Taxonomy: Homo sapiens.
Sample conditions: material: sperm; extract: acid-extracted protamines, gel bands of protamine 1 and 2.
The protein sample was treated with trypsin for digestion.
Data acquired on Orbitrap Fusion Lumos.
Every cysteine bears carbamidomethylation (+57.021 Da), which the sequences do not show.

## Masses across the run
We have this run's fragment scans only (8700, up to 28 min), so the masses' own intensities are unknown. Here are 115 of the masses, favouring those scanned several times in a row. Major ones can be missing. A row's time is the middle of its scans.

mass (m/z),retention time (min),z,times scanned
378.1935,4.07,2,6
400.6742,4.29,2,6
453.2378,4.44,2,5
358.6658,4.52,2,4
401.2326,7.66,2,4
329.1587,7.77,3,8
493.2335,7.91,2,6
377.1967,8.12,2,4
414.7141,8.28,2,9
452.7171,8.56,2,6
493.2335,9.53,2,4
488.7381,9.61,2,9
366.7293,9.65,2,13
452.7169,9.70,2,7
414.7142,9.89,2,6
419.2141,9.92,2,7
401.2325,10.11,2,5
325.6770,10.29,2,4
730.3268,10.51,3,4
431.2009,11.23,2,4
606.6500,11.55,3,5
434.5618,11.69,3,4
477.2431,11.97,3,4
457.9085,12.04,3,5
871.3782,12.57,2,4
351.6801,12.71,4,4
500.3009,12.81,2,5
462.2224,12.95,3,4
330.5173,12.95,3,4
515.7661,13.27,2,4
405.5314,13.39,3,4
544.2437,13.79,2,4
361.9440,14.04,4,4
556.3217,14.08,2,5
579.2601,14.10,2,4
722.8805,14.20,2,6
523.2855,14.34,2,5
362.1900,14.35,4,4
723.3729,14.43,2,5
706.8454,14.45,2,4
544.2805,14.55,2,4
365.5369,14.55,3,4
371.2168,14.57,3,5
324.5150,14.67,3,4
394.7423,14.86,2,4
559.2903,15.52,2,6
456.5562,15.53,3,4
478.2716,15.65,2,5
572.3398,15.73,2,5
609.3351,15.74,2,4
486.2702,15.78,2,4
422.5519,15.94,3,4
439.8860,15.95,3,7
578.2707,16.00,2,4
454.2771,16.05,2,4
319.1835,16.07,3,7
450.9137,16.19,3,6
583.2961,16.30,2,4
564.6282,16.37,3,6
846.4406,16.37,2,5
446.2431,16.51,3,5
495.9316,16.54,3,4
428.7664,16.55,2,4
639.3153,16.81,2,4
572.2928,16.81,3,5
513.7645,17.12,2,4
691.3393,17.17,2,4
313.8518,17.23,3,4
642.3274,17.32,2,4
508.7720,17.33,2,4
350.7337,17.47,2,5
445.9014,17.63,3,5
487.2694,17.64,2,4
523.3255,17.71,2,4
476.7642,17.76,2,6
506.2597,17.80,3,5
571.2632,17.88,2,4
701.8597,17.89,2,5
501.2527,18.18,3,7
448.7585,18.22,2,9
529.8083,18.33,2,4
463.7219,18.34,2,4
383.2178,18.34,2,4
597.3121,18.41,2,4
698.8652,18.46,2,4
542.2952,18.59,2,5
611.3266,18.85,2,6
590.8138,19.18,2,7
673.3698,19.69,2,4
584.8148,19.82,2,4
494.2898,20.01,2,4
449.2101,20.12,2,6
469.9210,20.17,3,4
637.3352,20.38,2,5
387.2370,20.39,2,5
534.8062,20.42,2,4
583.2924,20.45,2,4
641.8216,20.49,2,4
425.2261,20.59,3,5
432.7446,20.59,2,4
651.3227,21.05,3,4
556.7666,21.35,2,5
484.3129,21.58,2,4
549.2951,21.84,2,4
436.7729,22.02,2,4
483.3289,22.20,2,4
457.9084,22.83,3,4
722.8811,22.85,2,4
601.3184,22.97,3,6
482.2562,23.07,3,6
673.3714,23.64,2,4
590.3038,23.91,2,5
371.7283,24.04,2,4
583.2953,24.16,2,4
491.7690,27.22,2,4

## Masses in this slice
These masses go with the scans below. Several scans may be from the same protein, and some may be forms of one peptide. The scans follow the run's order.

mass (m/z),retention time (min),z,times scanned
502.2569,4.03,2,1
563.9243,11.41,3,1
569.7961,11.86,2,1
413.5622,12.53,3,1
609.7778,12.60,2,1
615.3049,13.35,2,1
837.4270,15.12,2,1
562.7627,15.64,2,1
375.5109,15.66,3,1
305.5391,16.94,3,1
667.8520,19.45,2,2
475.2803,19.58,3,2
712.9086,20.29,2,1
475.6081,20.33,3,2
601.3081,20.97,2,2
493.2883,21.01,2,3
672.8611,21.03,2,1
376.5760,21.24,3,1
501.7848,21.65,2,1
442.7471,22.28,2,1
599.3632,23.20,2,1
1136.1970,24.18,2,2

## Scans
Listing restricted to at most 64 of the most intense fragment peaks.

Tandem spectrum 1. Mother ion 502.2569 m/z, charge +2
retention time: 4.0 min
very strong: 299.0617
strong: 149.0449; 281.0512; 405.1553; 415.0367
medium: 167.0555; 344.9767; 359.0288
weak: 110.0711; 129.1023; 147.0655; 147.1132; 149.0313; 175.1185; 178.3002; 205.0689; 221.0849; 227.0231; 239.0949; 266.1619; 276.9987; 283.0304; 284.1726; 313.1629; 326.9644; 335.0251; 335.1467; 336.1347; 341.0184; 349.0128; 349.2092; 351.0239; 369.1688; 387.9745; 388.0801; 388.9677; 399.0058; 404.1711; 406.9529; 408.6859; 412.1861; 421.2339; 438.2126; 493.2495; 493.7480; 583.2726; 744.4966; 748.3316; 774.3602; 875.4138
Interpreted peaks:
  147.11 y1
  284.17 y2
  421.23 y3
  774.36 y6
  875.41 y7
  438.21 y7^2
  583.27 b5
  129.10 y1-H2O
  266.16 y2-H2O
  493.25 p-H2O^2
  493.75 p-NH3^2
  110.07 immonium H
Suggested sequence: KTESHHHK (90%)

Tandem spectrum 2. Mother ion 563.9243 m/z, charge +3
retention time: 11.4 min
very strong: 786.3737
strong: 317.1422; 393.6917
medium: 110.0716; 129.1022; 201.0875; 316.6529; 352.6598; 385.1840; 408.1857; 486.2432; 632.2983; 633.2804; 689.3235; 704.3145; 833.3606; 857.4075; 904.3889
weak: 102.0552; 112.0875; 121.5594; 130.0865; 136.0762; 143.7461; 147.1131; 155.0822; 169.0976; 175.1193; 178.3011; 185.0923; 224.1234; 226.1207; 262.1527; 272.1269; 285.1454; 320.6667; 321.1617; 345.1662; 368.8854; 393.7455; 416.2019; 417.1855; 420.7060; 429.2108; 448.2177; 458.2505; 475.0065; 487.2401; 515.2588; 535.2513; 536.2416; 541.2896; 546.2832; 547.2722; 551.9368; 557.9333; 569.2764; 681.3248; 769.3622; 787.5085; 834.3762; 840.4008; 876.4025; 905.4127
Interpreted peaks:
  175.12 y1
  262.15 y2
  448.22 y4
  535.25 y5
  632.30 y6
  316.65 y6^2
  689.32 y7
  345.17 y7^2
  786.37 y8
  393.69 y8^2
  857.41 y9
  429.21 y9^2
  486.24 b6
  633.28 b7
  317.14 b7^2
  704.31 b8
  352.66 b8^2
  833.36 b9
  417.19 b9^2
  904.39 b10
  769.36 y8-NH3
  385.18 y8-NH3^2
  840.40 y9-NH3
  569.28 b7-CH4SO
  458.25 a6
  876.40 a10
  155.08 int PG
  169.10 int AP
  185.09 int PS
  201.09 int AE
  226.12 int APG
  272.13 int AEA
  102.06 immonium E
  112.09 immonium R-NH3
Suggested sequence: RGGSGAM(ox)AEAPGPSGESR (99%)

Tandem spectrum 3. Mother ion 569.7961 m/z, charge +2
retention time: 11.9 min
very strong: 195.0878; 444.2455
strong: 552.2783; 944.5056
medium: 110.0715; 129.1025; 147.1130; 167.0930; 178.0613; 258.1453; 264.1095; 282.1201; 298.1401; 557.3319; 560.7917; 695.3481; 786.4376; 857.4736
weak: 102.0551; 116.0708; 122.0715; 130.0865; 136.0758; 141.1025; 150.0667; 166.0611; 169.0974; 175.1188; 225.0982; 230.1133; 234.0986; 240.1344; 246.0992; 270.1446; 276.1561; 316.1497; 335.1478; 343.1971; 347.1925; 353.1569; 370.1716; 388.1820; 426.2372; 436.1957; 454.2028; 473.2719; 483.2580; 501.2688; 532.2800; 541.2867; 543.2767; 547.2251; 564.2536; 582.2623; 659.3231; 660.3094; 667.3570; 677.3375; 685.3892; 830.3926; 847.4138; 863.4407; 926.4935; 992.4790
Interpreted peaks:
  147.11 y1
  276.16 y2
  347.19 y3
  444.25 y4
  557.33 y5
  685.39 y6
  343.20 y6^2
  786.44 y7
  857.47 y8
  944.51 y9
  541.29 y10^2
  195.09 b2
  282.12 b3
  353.16 b4
  454.20 b5
  582.26 b6
  695.35 b7
  863.44 b9
  992.48 b10
  129.10 y1-H2O
  130.09 y1-NH3
  258.15 y2-H2O
  426.24 y4-H2O
  926.49 y9-H2O
  532.28 y10-H2O^2
  264.11 b3-H2O
  335.15 b4-H2O
  436.20 b5-H2O
  564.25 b6-H2O
  677.34 b7-H2O
  167.09 a2
  667.36 a7
  560.79 p-H2O^2
  141.10 int PA-CO
  169.10 int PA
  225.10 int HS
  230.11 int TQ
  298.14 int PAE
  388.18 int SATQ
  102.06 immonium E
  110.07 immonium H
Suggested sequence: GHSATQLPAEK (99%)

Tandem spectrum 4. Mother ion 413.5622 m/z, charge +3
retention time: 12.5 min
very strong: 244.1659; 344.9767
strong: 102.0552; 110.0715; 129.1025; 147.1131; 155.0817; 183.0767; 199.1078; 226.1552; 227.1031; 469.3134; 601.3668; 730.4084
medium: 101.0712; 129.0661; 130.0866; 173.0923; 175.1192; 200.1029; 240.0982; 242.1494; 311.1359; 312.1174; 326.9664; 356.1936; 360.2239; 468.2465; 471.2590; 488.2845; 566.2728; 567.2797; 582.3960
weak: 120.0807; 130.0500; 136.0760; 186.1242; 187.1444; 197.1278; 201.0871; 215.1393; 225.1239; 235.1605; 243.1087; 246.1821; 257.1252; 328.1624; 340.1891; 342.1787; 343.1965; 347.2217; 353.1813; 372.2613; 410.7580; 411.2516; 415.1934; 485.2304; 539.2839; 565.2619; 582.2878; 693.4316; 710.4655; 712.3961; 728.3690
Interpreted peaks:
  147.11 y1
  244.17 y2
  372.26 y3
  469.31 y4
  235.16 y4^2
  582.40 y5
  201.09 b2
  129.10 y1-H2O
  130.09 y1-NH3
  226.16 y2-H2O
  693.43 y6-NH3
  347.22 y6-NH3^2
  411.25 y7-NH3^2
  183.08 b2-H2O
  312.12 b3-H2O
  102.06 a1
  173.09 a2
  328.16 int AQQ
  101.07 immonium Q
Suggested sequence: EAEAQQLPKPK (99%)

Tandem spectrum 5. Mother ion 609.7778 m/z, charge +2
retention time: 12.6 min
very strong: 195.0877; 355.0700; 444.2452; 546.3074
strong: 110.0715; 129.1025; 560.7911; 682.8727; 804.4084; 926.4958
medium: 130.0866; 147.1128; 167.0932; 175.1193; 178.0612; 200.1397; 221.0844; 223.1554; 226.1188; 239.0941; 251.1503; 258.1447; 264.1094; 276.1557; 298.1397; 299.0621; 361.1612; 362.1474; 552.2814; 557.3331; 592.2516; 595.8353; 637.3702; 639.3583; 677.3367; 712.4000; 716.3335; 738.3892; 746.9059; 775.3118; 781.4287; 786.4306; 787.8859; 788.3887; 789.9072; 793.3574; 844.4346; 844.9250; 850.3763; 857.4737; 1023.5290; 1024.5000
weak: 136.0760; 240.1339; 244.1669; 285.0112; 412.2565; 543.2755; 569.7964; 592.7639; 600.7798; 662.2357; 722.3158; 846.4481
Compared with scan 3, the neutral mass is about 79.96 Da heavier. The peaks in common include that scan's b2, y1, y2, y4, y5, y7 and y8. Shifted by that mass: that scan's b6 to 662.24, b7 to 775.31.
Interpreted peaks:
  147.11 y1
  276.16 y2
  444.25 y4
  557.33 y5
  786.43 y7
  857.47 y8
  195.09 b2
  662.24 b6
  775.31 b7
  129.10 y1-H2O
  130.09 y1-NH3
  258.14 y2-H2O
  926.50 y9-H3PO4
  264.11 b3-H3PO4
  677.34 b7-H3PO4
  167.09 a2
  560.79 p-H3PO4^2
  600.78 p-H2O^2
  298.14 int PAE
  110.07 immonium H
Suggested sequence: GHS(ph)ATQLPAEK (99%)

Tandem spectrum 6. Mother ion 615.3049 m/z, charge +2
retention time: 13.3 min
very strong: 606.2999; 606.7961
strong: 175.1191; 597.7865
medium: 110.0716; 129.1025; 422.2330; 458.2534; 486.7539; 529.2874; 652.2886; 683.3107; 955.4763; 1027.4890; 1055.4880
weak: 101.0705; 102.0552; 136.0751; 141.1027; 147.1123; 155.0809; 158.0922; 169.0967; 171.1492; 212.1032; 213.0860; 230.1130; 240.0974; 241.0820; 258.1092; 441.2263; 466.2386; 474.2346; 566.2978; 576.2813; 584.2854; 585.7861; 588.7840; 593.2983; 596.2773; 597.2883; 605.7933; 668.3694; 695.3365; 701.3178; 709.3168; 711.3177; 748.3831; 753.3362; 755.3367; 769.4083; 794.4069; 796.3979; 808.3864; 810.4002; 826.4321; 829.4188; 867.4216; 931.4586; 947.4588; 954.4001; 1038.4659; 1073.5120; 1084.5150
Interpreted peaks:
  175.12 y1
  458.25 y3
  529.29 y4
  422.23 y7^2
  486.75 y8^2
  258.11 b2
  701.32 b6
  1055.49 b9
  158.09 y1-NH3
  441.23 y3-NH3
  668.37 y5-NH3
  769.41 y6-NH3
  826.43 y7-NH3
  955.48 y8-NH3
  1084.52 y9-NH3
  240.10 b2-H2O
  241.08 b2-NH3
  683.31 b6-H2O
  755.34 b7-NH3
  1038.47 b9-NH3
  101.07 a1
  230.11 a2
  1027.49 a9
  606.30 p-H2O^2
  606.80 p-NH3^2
  141.10 int AP-CO
  169.10 int AP
  102.06 immonium E
Suggested sequence: QEEGTRAPWR (99%)

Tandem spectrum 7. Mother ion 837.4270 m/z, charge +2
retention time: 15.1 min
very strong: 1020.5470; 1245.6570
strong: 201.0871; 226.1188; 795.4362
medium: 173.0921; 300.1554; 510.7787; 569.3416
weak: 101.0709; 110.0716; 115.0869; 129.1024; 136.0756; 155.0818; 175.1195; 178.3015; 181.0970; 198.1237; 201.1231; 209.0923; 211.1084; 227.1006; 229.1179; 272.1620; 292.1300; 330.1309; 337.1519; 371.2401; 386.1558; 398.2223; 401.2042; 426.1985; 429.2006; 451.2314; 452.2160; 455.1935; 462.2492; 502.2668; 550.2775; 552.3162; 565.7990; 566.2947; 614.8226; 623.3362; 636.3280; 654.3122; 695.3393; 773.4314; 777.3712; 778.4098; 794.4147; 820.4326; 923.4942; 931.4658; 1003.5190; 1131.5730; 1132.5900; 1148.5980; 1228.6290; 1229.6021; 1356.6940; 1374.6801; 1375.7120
Interpreted peaks:
  175.12 y1
  371.24 y3
  569.34 y5
  795.44 y7
  398.22 y7^2
  923.49 y8
  462.25 y8^2
  1020.55 y9
  510.78 y9^2
  1148.60 y10
  1245.66 y11
  623.34 y11^2
  201.09 b2
  300.16 b3
  429.20 b4
  654.31 b6
  552.32 y5-NH3
  778.41 y7-NH3
  1003.52 y9-NH3
  502.27 y9-NH3^2
  1131.57 y10-NH3
  565.80 y10-H2O^2
  566.29 y10-NH3^2
  1228.63 y11-NH3
  614.82 y11-NH3^2
  1356.69 y12-H2O
  173.09 a2
  272.16 a3
  401.20 a4
  198.12 int PQ-CO
  201.12 int EV-CO
  209.09 int EP-H2O
  211.11 int EV-H2O
  226.12 int PQ
  227.10 int EP
  229.12 int EV
  451.23 int PQPQ
  452.22 int EPQP
  101.07 immonium Q
Suggested sequence: AEVEPQPQPEPTPVR (99%)

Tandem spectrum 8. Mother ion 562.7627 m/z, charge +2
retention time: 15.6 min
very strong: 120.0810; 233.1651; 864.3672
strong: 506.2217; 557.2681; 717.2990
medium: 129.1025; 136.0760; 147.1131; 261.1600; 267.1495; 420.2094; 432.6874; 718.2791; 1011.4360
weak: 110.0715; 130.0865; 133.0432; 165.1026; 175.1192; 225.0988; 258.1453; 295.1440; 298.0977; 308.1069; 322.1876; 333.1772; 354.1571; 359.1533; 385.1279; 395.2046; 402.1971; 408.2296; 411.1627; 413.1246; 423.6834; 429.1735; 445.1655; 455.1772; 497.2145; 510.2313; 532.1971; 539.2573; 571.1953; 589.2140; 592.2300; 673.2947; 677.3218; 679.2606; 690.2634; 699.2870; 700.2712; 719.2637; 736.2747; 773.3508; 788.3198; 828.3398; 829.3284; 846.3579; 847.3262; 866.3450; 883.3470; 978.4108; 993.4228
Interpreted peaks:
  147.11 y1
  333.18 y3
  420.21 y4
  557.27 y5
  717.30 y6
  359.15 y6^2
  864.37 y7
  432.69 y7^2
  1011.44 y8
  506.22 y8^2
  261.16 b2
  408.23 b3
  978.41 b8
  129.10 y1-H2O
  130.09 y1-NH3
  258.15 y2-H2O
  402.20 y4-H2O
  539.26 y5-H2O
  699.29 y6-H2O
  700.27 y6-NH3
  846.36 y7-H2O
  423.68 y7-H2O^2
  993.42 y8-H2O
  497.21 y8-H2O^2
  233.17 a2
  225.10 int HS
  267.15 int FF-CO
  295.14 int FF
  298.10 int CH
  308.11 int FC
  385.13 int CHS
  411.16 int HSGE
  445.17 int FCH
  455.18 int FFC
  532.20 int FCHS
  592.23 int FFCH
  110.07 immonium H
  120.08 immonium F
  133.04 immonium C(cam)
Suggested sequence: LFFCHSGEK (99%)

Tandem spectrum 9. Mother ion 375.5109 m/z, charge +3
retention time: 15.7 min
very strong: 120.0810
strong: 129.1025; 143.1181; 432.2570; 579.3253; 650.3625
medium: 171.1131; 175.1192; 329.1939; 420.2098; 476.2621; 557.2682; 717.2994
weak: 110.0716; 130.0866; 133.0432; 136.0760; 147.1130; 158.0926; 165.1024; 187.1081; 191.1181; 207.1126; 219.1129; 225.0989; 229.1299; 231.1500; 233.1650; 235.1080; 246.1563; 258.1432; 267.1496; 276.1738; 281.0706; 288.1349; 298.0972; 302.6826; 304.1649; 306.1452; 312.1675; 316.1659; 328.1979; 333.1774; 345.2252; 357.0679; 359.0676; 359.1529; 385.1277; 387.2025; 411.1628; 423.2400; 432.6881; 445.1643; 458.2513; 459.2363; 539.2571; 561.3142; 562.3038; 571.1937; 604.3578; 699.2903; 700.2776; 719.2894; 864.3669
Same neutral mass as scan 8, at another charge and at about the same time. The peaks in common include that scan's y1, y3, y4, y5, y6, y6^2, y7 and y7^2.
Interpreted peaks:
  147.11 y1
  333.18 y3
  420.21 y4
  557.27 y5
  717.30 y6
  359.15 y6^2
  864.37 y7
  432.69 y7^2
  129.10 y1-H2O
  130.09 y1-NH3
  258.14 y2-H2O
  539.26 y5-H2O
  699.29 y6-H2O
  700.28 y6-NH3
  233.17 a2
  385.13 int CHS
  411.16 int HSGE
  445.16 int FCH
  110.07 immonium H
  120.08 immonium F
  133.04 immonium C(cam)
Suggested sequence: LFFCHSGEK (99%)

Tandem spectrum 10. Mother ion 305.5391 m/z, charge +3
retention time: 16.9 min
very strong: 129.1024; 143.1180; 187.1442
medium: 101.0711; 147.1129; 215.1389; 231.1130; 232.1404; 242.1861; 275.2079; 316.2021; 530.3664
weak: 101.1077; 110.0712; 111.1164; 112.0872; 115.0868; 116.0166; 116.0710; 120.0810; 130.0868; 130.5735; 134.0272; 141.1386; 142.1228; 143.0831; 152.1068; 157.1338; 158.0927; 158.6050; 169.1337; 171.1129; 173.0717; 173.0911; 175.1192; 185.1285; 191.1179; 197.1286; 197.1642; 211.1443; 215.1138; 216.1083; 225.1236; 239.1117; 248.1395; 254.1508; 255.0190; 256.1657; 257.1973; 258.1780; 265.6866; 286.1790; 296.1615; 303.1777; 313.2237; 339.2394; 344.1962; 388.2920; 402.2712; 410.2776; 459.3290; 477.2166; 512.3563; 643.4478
Interpreted peaks:
  147.11 y1
  275.21 y2
  388.29 y3
  459.33 y4
  530.37 y5
  265.69 y5^2
  643.45 y6
  171.11 b2
  129.10 y1-H2O
  130.09 y1-NH3
  257.20 y2-H2O
  258.18 y2-NH3
  254.15 b3-H2O
  143.12 a2
  256.17 int LAA
  313.22 int ALK
  101.11 immonium K
Suggested sequence: GLTLAALKK (99%)

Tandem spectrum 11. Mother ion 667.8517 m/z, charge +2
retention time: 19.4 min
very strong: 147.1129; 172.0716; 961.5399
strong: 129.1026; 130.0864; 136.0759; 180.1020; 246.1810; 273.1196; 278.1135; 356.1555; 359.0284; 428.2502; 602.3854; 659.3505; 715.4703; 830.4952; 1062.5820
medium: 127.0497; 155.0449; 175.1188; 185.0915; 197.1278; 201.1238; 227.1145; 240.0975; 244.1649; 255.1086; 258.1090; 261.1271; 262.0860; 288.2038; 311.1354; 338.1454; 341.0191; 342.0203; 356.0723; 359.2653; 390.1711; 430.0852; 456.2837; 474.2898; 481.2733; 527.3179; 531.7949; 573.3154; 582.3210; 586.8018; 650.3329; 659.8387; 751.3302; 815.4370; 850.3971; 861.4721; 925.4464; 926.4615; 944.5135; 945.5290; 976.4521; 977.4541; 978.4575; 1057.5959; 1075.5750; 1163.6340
Interpreted peaks:
  147.11 y1
  246.18 y2
  359.27 y3
  474.29 y4
  602.39 y5
  715.47 y6
  830.50 y7
  961.54 y8
  481.27 y8^2
  1062.58 y9
  531.79 y9^2
  1163.63 y10
  582.32 y10^2
  172.07 b2
  273.12 b3
  129.10 y1-H2O
  130.09 y1-NH3
  456.28 y4-H2O
  944.51 y8-NH3
  573.32 y10-H2O^2
  155.04 b2-NH3
  255.11 b3-H2O
  356.16 b4-H2O
Suggested sequence: GNTTMDIKDLVK (99%)

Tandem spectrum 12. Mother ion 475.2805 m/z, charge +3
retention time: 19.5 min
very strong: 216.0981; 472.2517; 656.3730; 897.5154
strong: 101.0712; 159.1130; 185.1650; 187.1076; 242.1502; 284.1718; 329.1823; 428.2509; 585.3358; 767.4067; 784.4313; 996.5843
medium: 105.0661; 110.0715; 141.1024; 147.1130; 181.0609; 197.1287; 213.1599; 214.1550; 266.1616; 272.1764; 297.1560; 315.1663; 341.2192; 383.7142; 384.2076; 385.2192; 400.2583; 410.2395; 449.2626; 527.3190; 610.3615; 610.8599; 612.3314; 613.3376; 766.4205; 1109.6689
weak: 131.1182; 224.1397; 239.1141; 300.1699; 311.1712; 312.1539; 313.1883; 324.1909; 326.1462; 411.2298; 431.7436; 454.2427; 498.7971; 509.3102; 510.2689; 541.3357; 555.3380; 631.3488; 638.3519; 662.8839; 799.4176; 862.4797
Interpreted peaks:
  147.11 y1
  284.17 y2
  385.22 y3
  472.25 y4
  585.34 y5
  656.37 y6
  784.43 y7
  897.52 y8
  449.26 y8^2
  996.58 y9
  498.80 y9^2
  1109.67 y10
  555.34 y10^2
  662.88 y12^2
  187.11 b2
  315.17 b3
  428.25 b4
  527.32 b5
  266.16 y2-H2O
  454.24 y4-H2O
  766.42 y7-H2O
  767.41 y7-NH3
  383.71 y7-H2O^2
  384.21 y7-NH3^2
  610.36 y11-H2O^2
  610.86 y11-NH3^2
  297.16 b3-H2O
  410.24 b4-H2O
  509.31 b5-H2O
  159.11 a2
  400.26 a4
  185.17 int LV-CO
  213.16 int LV
  214.16 int QL-CO
  216.10 int SQ
  239.11 int TH
  242.15 int QL
  311.17 int SQL-H2O
  313.19 int LQA
  326.15 int STH
  329.18 int SQL
  341.22 int QLV
  101.07 immonium Q
  110.07 immonium H
Suggested sequence: VSQLVLQAISTHK (99%)

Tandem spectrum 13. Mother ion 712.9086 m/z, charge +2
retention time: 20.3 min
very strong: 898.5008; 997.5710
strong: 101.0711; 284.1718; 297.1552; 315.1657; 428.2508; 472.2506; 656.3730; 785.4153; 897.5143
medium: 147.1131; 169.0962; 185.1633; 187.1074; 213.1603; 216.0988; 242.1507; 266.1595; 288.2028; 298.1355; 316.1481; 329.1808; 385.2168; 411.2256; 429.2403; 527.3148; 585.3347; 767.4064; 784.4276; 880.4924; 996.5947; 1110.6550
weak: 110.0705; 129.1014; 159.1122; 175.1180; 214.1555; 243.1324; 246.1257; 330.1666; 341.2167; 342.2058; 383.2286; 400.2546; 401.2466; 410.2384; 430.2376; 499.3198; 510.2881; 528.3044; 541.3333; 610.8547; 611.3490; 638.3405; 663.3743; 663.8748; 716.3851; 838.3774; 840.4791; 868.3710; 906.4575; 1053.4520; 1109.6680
Against scan 12, this peptide measures about 0.98 Da heavier. Shared peaks include scan 12's b4, b5, y1, y2, y3, y4, y5 and y6. Moved by the same mass, divided by the ion's charge: scan 12's y7 to 785.42, y8 to 898.50, y9 to 997.57, y10 to 1110.66, y12^2 to 663.37.
Interpreted peaks:
  147.11 y1
  284.17 y2
  385.22 y3
  472.25 y4
  585.33 y5
  656.37 y6
  785.42 y7
  898.50 y8
  997.57 y9
  1110.66 y10
  663.37 y12^2
  187.11 b2
  315.17 b3
  428.25 b4
  527.31 b5
  840.48 b8
  129.10 y1-H2O
  266.16 y2-H2O
  767.41 y7-H2O
  880.49 y8-H2O
  610.85 y11-H2O^2
  611.35 y11-NH3^2
  169.10 b2-H2O
  297.16 b3-H2O
  410.24 b4-H2O
  411.23 b4-NH3
  510.29 b5-NH3
  159.11 a2
  400.25 a4
  499.32 a5
  185.16 int LV-CO
  213.16 int LV
  214.16 int QL-CO
  216.10 int SQ
  242.15 int QL
  243.13 int LQ(deam)
  329.18 int SQL
  341.22 int QLV
  101.07 immonium Q
  110.07 immonium H
  663.87 y12^2 isotope
Suggested sequence: VSQLVLQ(deam)AISTHK (98%)

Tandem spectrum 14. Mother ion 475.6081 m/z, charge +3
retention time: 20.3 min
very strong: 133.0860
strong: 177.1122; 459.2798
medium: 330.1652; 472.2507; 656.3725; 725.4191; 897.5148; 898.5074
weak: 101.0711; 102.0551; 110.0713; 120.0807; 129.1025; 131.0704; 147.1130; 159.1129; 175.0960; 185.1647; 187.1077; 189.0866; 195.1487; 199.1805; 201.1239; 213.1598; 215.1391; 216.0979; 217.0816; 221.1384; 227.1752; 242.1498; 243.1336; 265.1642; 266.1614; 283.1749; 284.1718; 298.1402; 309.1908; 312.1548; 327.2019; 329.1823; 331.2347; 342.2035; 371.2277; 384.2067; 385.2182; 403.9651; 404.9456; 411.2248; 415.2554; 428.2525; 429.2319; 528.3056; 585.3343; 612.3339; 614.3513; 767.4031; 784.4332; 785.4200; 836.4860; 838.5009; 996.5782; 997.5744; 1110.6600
Same neutral mass as scan 13, in a different charge state and at about the same time. A modification may sit on another residue here, which would move the fragments between the two sites. Shared peaks include that scan's b2, y1, y2, y3, y4, y5 and y6.
Interpreted peaks:
  147.11 y1
  284.17 y2
  385.22 y3
  472.25 y4
  585.33 y5
  656.37 y6
  784.43 y7
  897.51 y8
  996.58 y9
  187.11 b2
  429.23 b4
  528.31 b5
  129.10 y1-H2O
  266.16 y2-H2O
  767.40 y7-NH3
  384.21 y7-NH3^2
  298.14 b3-H2O
  411.22 b4-H2O
  159.11 a2
  312.15 int SQ(deam)L-H2O
  330.17 int SQ(deam)L
  342.20 int Q(deam)LV
  101.07 immonium Q
  110.07 immonium H
Suggested sequence: VSQ(deam)LVLQAISTHK (75%); VSQLVLQ(deam)AISTHK (20%)

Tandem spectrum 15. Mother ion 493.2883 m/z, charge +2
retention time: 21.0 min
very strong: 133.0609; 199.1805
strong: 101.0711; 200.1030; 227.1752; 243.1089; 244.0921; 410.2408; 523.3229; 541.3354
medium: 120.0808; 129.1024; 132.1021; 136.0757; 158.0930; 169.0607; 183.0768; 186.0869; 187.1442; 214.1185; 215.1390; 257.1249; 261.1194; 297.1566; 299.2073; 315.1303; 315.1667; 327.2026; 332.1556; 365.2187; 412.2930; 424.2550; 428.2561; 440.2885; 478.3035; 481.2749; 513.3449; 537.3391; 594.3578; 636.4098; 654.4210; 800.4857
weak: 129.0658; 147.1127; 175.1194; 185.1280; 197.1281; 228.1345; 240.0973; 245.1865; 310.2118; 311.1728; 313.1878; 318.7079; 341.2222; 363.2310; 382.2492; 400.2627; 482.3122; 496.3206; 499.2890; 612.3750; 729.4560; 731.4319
Interpreted peaks:
  133.06 y2
  261.12 y3
  332.16 y4
  227.18 b2
  341.22 b4
  440.29 b5
  541.34 b6
  654.42 b7
  243.11 y3-H2O
  244.09 y3-NH3
  315.13 y4-NH3
  523.32 b6-H2O
  636.41 b7-H2O
  199.18 a2
  412.29 a5
  214.12 int GGV
  228.13 int LGG
  257.12 int AQG
  313.19 int IAQ
  315.17 int GGVT
  327.20 int LGGV
  101.07 immonium Q
Suggested sequence: LLGGVTIAQGG (99%)

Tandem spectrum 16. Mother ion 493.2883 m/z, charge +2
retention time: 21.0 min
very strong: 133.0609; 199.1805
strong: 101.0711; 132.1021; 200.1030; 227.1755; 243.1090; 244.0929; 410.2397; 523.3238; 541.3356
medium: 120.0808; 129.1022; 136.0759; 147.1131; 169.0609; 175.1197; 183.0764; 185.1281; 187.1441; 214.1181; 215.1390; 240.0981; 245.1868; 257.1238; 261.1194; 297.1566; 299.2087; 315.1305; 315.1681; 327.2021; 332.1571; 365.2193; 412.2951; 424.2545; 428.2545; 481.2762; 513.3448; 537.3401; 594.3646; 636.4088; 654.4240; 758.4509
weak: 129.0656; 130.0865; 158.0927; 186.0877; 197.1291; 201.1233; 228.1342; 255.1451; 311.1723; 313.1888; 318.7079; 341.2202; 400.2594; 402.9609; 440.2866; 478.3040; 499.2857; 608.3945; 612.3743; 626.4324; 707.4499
Same precursor as scan 15 and at about the same time. Shared peaks include that scan's b2, b4, b5, b6, b7, y2, y3 and y4.
Interpreted peaks:
  133.06 y2
  261.12 y3
  332.16 y4
  227.18 b2
  341.22 b4
  440.29 b5
  541.34 b6
  654.42 b7
  243.11 y3-H2O
  244.09 y3-NH3
  315.13 y4-NH3
  523.32 b6-H2O
  636.41 b7-H2O
  707.45 b8-H2O
  199.18 a2
  412.30 a5
  214.12 int GGV
  228.13 int LGG
  257.12 int AQG
  313.19 int IAQ
  315.17 int GGVT
  327.20 int LGGV
  101.07 immonium Q
Suggested sequence: LLGGVTIAQGG (99%)

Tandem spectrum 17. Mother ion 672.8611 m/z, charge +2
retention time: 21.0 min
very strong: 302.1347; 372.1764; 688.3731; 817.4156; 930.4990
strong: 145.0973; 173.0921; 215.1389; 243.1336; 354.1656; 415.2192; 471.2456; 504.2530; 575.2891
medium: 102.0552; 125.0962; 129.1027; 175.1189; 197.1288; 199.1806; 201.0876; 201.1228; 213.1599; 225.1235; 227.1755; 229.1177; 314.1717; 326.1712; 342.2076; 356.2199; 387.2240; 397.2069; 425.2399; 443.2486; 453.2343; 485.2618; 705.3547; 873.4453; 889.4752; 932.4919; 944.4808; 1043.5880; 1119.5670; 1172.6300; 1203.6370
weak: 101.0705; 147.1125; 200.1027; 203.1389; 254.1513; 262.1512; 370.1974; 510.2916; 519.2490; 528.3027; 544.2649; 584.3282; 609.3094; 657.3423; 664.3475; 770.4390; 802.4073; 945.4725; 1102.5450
Interpreted peaks:
  175.12 y1
  262.15 y2
  504.25 y5
  575.29 y6
  688.37 y7
  817.42 y8
  930.50 y9
  1043.59 y10
  1172.63 y11
  173.09 b2
  302.13 b3
  415.22 b4
  528.30 b5
  657.34 b6
  397.21 b4-H2O
  510.29 b5-H2O
  145.10 a2
  387.22 a4
  664.35 p-NH3^2
  199.18 int IL-CO
  201.09 int AE
  215.14 int EI-CO
  225.12 int EI-H2O
  227.18 int IL
  243.13 int EI
  314.17 int AEI
  356.22 int EIL
  485.26 int EILE
  102.06 immonium E
Suggested sequence: TAEILELAGNASR (99%)

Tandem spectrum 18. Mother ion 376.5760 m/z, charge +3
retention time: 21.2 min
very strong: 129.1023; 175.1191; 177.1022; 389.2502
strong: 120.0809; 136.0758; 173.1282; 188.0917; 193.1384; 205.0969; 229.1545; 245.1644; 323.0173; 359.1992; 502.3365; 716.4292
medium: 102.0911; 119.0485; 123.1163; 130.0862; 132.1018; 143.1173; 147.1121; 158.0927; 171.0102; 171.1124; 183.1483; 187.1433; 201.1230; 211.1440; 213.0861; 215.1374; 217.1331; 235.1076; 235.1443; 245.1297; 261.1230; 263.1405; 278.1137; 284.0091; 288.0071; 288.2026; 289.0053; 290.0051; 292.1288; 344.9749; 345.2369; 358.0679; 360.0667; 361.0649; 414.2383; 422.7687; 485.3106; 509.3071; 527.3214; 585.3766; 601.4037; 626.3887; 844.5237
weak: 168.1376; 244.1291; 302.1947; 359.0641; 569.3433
Interpreted peaks:
  175.12 y1
  288.20 y2
  389.25 y3
  502.34 y4
  601.40 y5
  716.43 y6
  844.52 y7
  422.77 y7^2
  171.11 b2
  527.32 b5
  626.39 b6
  158.09 y1-NH3
  485.31 y4-NH3
  509.31 b5-H2O
  143.12 a2
  414.24 int GLKD
Suggested sequence: IGLKDVITLR (99%)

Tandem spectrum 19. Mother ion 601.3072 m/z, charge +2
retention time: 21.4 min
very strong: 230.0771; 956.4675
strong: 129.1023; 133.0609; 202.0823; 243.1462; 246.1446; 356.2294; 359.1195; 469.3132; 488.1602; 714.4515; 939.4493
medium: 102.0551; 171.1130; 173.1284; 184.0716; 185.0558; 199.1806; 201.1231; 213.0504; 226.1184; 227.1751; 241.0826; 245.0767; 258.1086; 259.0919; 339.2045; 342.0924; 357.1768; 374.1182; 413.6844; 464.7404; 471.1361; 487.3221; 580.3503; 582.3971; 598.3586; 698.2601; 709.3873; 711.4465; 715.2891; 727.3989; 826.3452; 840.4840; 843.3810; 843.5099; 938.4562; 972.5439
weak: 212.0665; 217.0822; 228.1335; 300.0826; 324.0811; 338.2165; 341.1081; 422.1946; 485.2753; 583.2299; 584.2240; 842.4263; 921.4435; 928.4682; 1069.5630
Interpreted peaks:
  133.06 y2
  246.14 y3
  487.32 y5
  714.45 y7
  972.54 y9
  230.08 b2
  359.12 b3
  488.16 b4
  715.29 b6
  843.38 b7
  422.19 b7^2
  956.47 b8
  1069.56 b9
  228.13 y3-H2O
  212.07 b2-H2O
  213.05 b2-NH3
  341.11 b3-H2O
  342.09 b3-NH3
  471.14 b4-NH3
  583.23 b5-H2O
  584.22 b5-NH3
  698.26 b6-NH3
  413.68 b7-NH3^2
  938.46 b8-H2O
  939.45 b8-NH3
  202.08 a2
  928.47 a8
  171.11 int LG
  199.18 int LL-CO
  217.08 int DE-CO
  227.18 int LL
  241.08 int EE-H2O
  243.15 int NK
  245.08 int DE
  259.09 int EE
  356.23 int LNK
  357.18 int ELN
  374.12 int DEE
  469.31 int LNKL
  485.28 int ELNK
  102.06 immonium E
Suggested sequence: NDEELNKLLGG (99%)

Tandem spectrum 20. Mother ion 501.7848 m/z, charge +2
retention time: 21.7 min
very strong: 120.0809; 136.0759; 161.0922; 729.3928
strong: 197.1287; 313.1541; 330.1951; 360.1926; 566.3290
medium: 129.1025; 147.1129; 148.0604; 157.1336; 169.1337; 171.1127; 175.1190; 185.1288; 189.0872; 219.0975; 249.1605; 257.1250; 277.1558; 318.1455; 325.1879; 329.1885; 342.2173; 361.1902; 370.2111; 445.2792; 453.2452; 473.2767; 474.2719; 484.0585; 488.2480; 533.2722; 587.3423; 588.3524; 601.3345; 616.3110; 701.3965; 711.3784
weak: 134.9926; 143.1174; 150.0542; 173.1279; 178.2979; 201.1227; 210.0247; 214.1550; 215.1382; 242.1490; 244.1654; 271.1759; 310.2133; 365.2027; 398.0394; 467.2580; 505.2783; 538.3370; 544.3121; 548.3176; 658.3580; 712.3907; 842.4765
Interpreted peaks:
  161.09 y2
  171.11 b2
  242.15 b3
  370.21 b5
  467.26 b6
  566.33 b7
  729.39 b8
  842.48 b9
  548.32 b7-H2O
  711.38 b8-H2O
  143.12 a2
  214.16 a3
  538.34 a7
  701.40 a8
  257.13 int GAGA
  325.19 int GAPV
  360.19 int PVY
  473.28 int PVYL
  544.31 int PVYLA
  136.08 immonium Y
Suggested sequence: IGAGAPVYLAA (99%)

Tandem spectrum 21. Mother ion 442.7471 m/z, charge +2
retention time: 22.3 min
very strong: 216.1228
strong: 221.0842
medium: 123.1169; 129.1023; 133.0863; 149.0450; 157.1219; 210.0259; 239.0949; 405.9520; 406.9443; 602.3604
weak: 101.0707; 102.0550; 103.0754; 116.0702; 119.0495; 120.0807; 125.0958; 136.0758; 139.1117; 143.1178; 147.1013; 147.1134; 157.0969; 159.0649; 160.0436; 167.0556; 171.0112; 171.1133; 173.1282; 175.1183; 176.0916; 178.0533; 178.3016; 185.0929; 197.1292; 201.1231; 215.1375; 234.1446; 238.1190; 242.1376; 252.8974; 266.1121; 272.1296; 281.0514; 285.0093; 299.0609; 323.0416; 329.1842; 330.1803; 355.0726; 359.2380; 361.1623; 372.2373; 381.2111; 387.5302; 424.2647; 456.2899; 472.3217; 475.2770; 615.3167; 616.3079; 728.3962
Interpreted peaks:
  147.11 y1
  234.14 y2
  381.21 y3
  615.32 y5
  728.40 y6
  157.10 b2
  129.10 a2
  120.08 immonium F
Suggested sequence: GVLSFFSK (90%)

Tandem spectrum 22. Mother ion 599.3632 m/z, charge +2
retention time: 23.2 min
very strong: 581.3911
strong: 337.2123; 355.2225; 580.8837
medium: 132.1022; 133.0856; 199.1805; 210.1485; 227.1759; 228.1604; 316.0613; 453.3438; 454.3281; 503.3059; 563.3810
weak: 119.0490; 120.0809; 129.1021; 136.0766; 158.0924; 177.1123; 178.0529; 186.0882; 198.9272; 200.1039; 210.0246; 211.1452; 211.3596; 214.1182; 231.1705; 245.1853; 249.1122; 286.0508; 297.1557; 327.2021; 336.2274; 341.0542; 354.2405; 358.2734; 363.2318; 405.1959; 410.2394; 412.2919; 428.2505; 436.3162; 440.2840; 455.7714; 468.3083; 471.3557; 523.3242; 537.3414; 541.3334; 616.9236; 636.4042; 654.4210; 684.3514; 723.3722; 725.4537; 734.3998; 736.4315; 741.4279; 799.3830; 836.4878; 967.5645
Against scan 15, this peptide measures about 212.15 Da heavier. Recurring here: that scan's b2, b5, b6 and b7.
Interpreted peaks:
  132.10 y1
  231.17 y2
  227.18 b2
  440.28 b5
  541.33 b6
  654.42 b7
  725.45 b8
  967.56 b11
  327.20 y4-H2O
  741.43 y8-NH3
  523.32 b6-H2O
  636.40 b7-H2O
  836.49 b9-NH3
  199.18 a2
  412.29 a5
Suggested sequence: LLGGVTIAQGGVL (99%)

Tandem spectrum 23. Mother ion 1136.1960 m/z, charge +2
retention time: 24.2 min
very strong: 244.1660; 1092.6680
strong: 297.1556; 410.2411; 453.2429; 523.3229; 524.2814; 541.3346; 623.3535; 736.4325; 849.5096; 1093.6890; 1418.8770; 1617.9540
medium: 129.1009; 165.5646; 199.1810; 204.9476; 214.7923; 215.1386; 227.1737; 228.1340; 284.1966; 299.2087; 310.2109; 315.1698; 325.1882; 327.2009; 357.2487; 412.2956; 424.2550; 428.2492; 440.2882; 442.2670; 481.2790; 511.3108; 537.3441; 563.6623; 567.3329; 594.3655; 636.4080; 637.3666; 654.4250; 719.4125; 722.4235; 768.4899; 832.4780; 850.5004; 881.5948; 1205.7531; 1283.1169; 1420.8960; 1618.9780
Relative to scan 22, this peptide measures about 1073.67 Da heavier. Recurring here: that scan's b2, b5, b6 and b7. Shifted by that mass: that scan's y1 to 1205.75 (y11 here).
Interpreted peaks:
  244.17 y2
  357.25 y3
  768.49 y7
  881.59 y8
  1092.67 y10
  1205.75 y11
  1418.88 y14
  1617.95 y16
  227.17 b2
  284.20 b3
  440.29 b5
  541.33 b6
  654.43 b7
  129.10 y1-H2O
  523.32 b6-H2O
  636.41 b7-H2O
  199.18 a2
  228.13 int LGG
  310.21 int VLP
  325.19 int LPN
  327.20 int LGGV
  424.26 int VLPN
  453.24 int PNIQ
  524.28 int PNIQA
  623.35 int PNIQAV
Suggested sequence: LLGGVTIAQGGVLPNIQAVLLPK (99%)

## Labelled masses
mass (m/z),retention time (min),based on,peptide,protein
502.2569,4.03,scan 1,KTESHHHK,H2AC1
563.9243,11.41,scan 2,RGGSGAM(ox)AEAPGPSGESR,H1-7
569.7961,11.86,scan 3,GHSATQLPAEK,H1-7
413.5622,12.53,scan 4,EAEAQQLPKPK,NPIPB15 (or a close relative)
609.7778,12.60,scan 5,GHS(ph)ATQLPAEK,H1-7
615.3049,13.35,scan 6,QEEGTRAPWR,H1-7
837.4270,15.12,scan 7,AEVEPQPQPEPTPVR,GAPDHS
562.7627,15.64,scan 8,LFFCHSGEK,SPAG11B (or a close relative)
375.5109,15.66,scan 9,LFFCHSGEK,SPAG11B (or a close relative)
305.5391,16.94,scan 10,GLTLAALKK,H1-7
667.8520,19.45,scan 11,GNTTMDIKDLVK,CABYR
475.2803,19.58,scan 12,VSQLVLQAISTHK,H1-7
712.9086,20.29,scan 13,VSQLVLQ(deam)AISTHK,H1-7
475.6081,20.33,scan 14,VSQ(deam)LVLQAISTHK (site uncertain),H1-7
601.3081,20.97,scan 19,NDEELNKLLGG,H2AC1 (or a close relative)
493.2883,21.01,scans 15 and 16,LLGGVTIAQGG,H2AC1 (or a close relative)
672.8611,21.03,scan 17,TAEILELAGNASR,H2AC1
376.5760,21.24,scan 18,IGLKDVITLR,NPIPB15 (or a close relative)
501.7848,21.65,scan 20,IGAGAPVYLAA,H2AC1
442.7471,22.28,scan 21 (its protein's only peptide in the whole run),GVLSFFSK,POLI (rests on one peptide)
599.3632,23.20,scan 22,LLGGVTIAQGGVL,H2AC1 (or a close relative)
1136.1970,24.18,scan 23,LLGGVTIAQGGVLPNIQAVLLPK,H2AC1 (or a close relative)

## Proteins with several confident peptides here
- Scans 1, 15, 16, 17, 19, 20, 22 and 23: 7 peptides of Histone H2A type 1-A (H2AC1, Q96QV6). These scans cover residues 44-54, 60-72 and 90-127 of its 131 residues. 4 of the peptides could also come from a close relative.
- Scans 2, 3, 5, 6, 10, 12, 13 and 14: 5 peptides of Testis-specific H1 histone (H1-7, Q75WM6). These scans cover residues 16-44, 60-81 and 137-146 of its 255 residues.
- Scans 4 and 18: 2 peptides of Nuclear pore complex-interacting protein family member B15 (NPIPB15, A6NHN6). These scans cover residues 137-146 and 391-401 of its 443 residues. Each could also come from a close relative.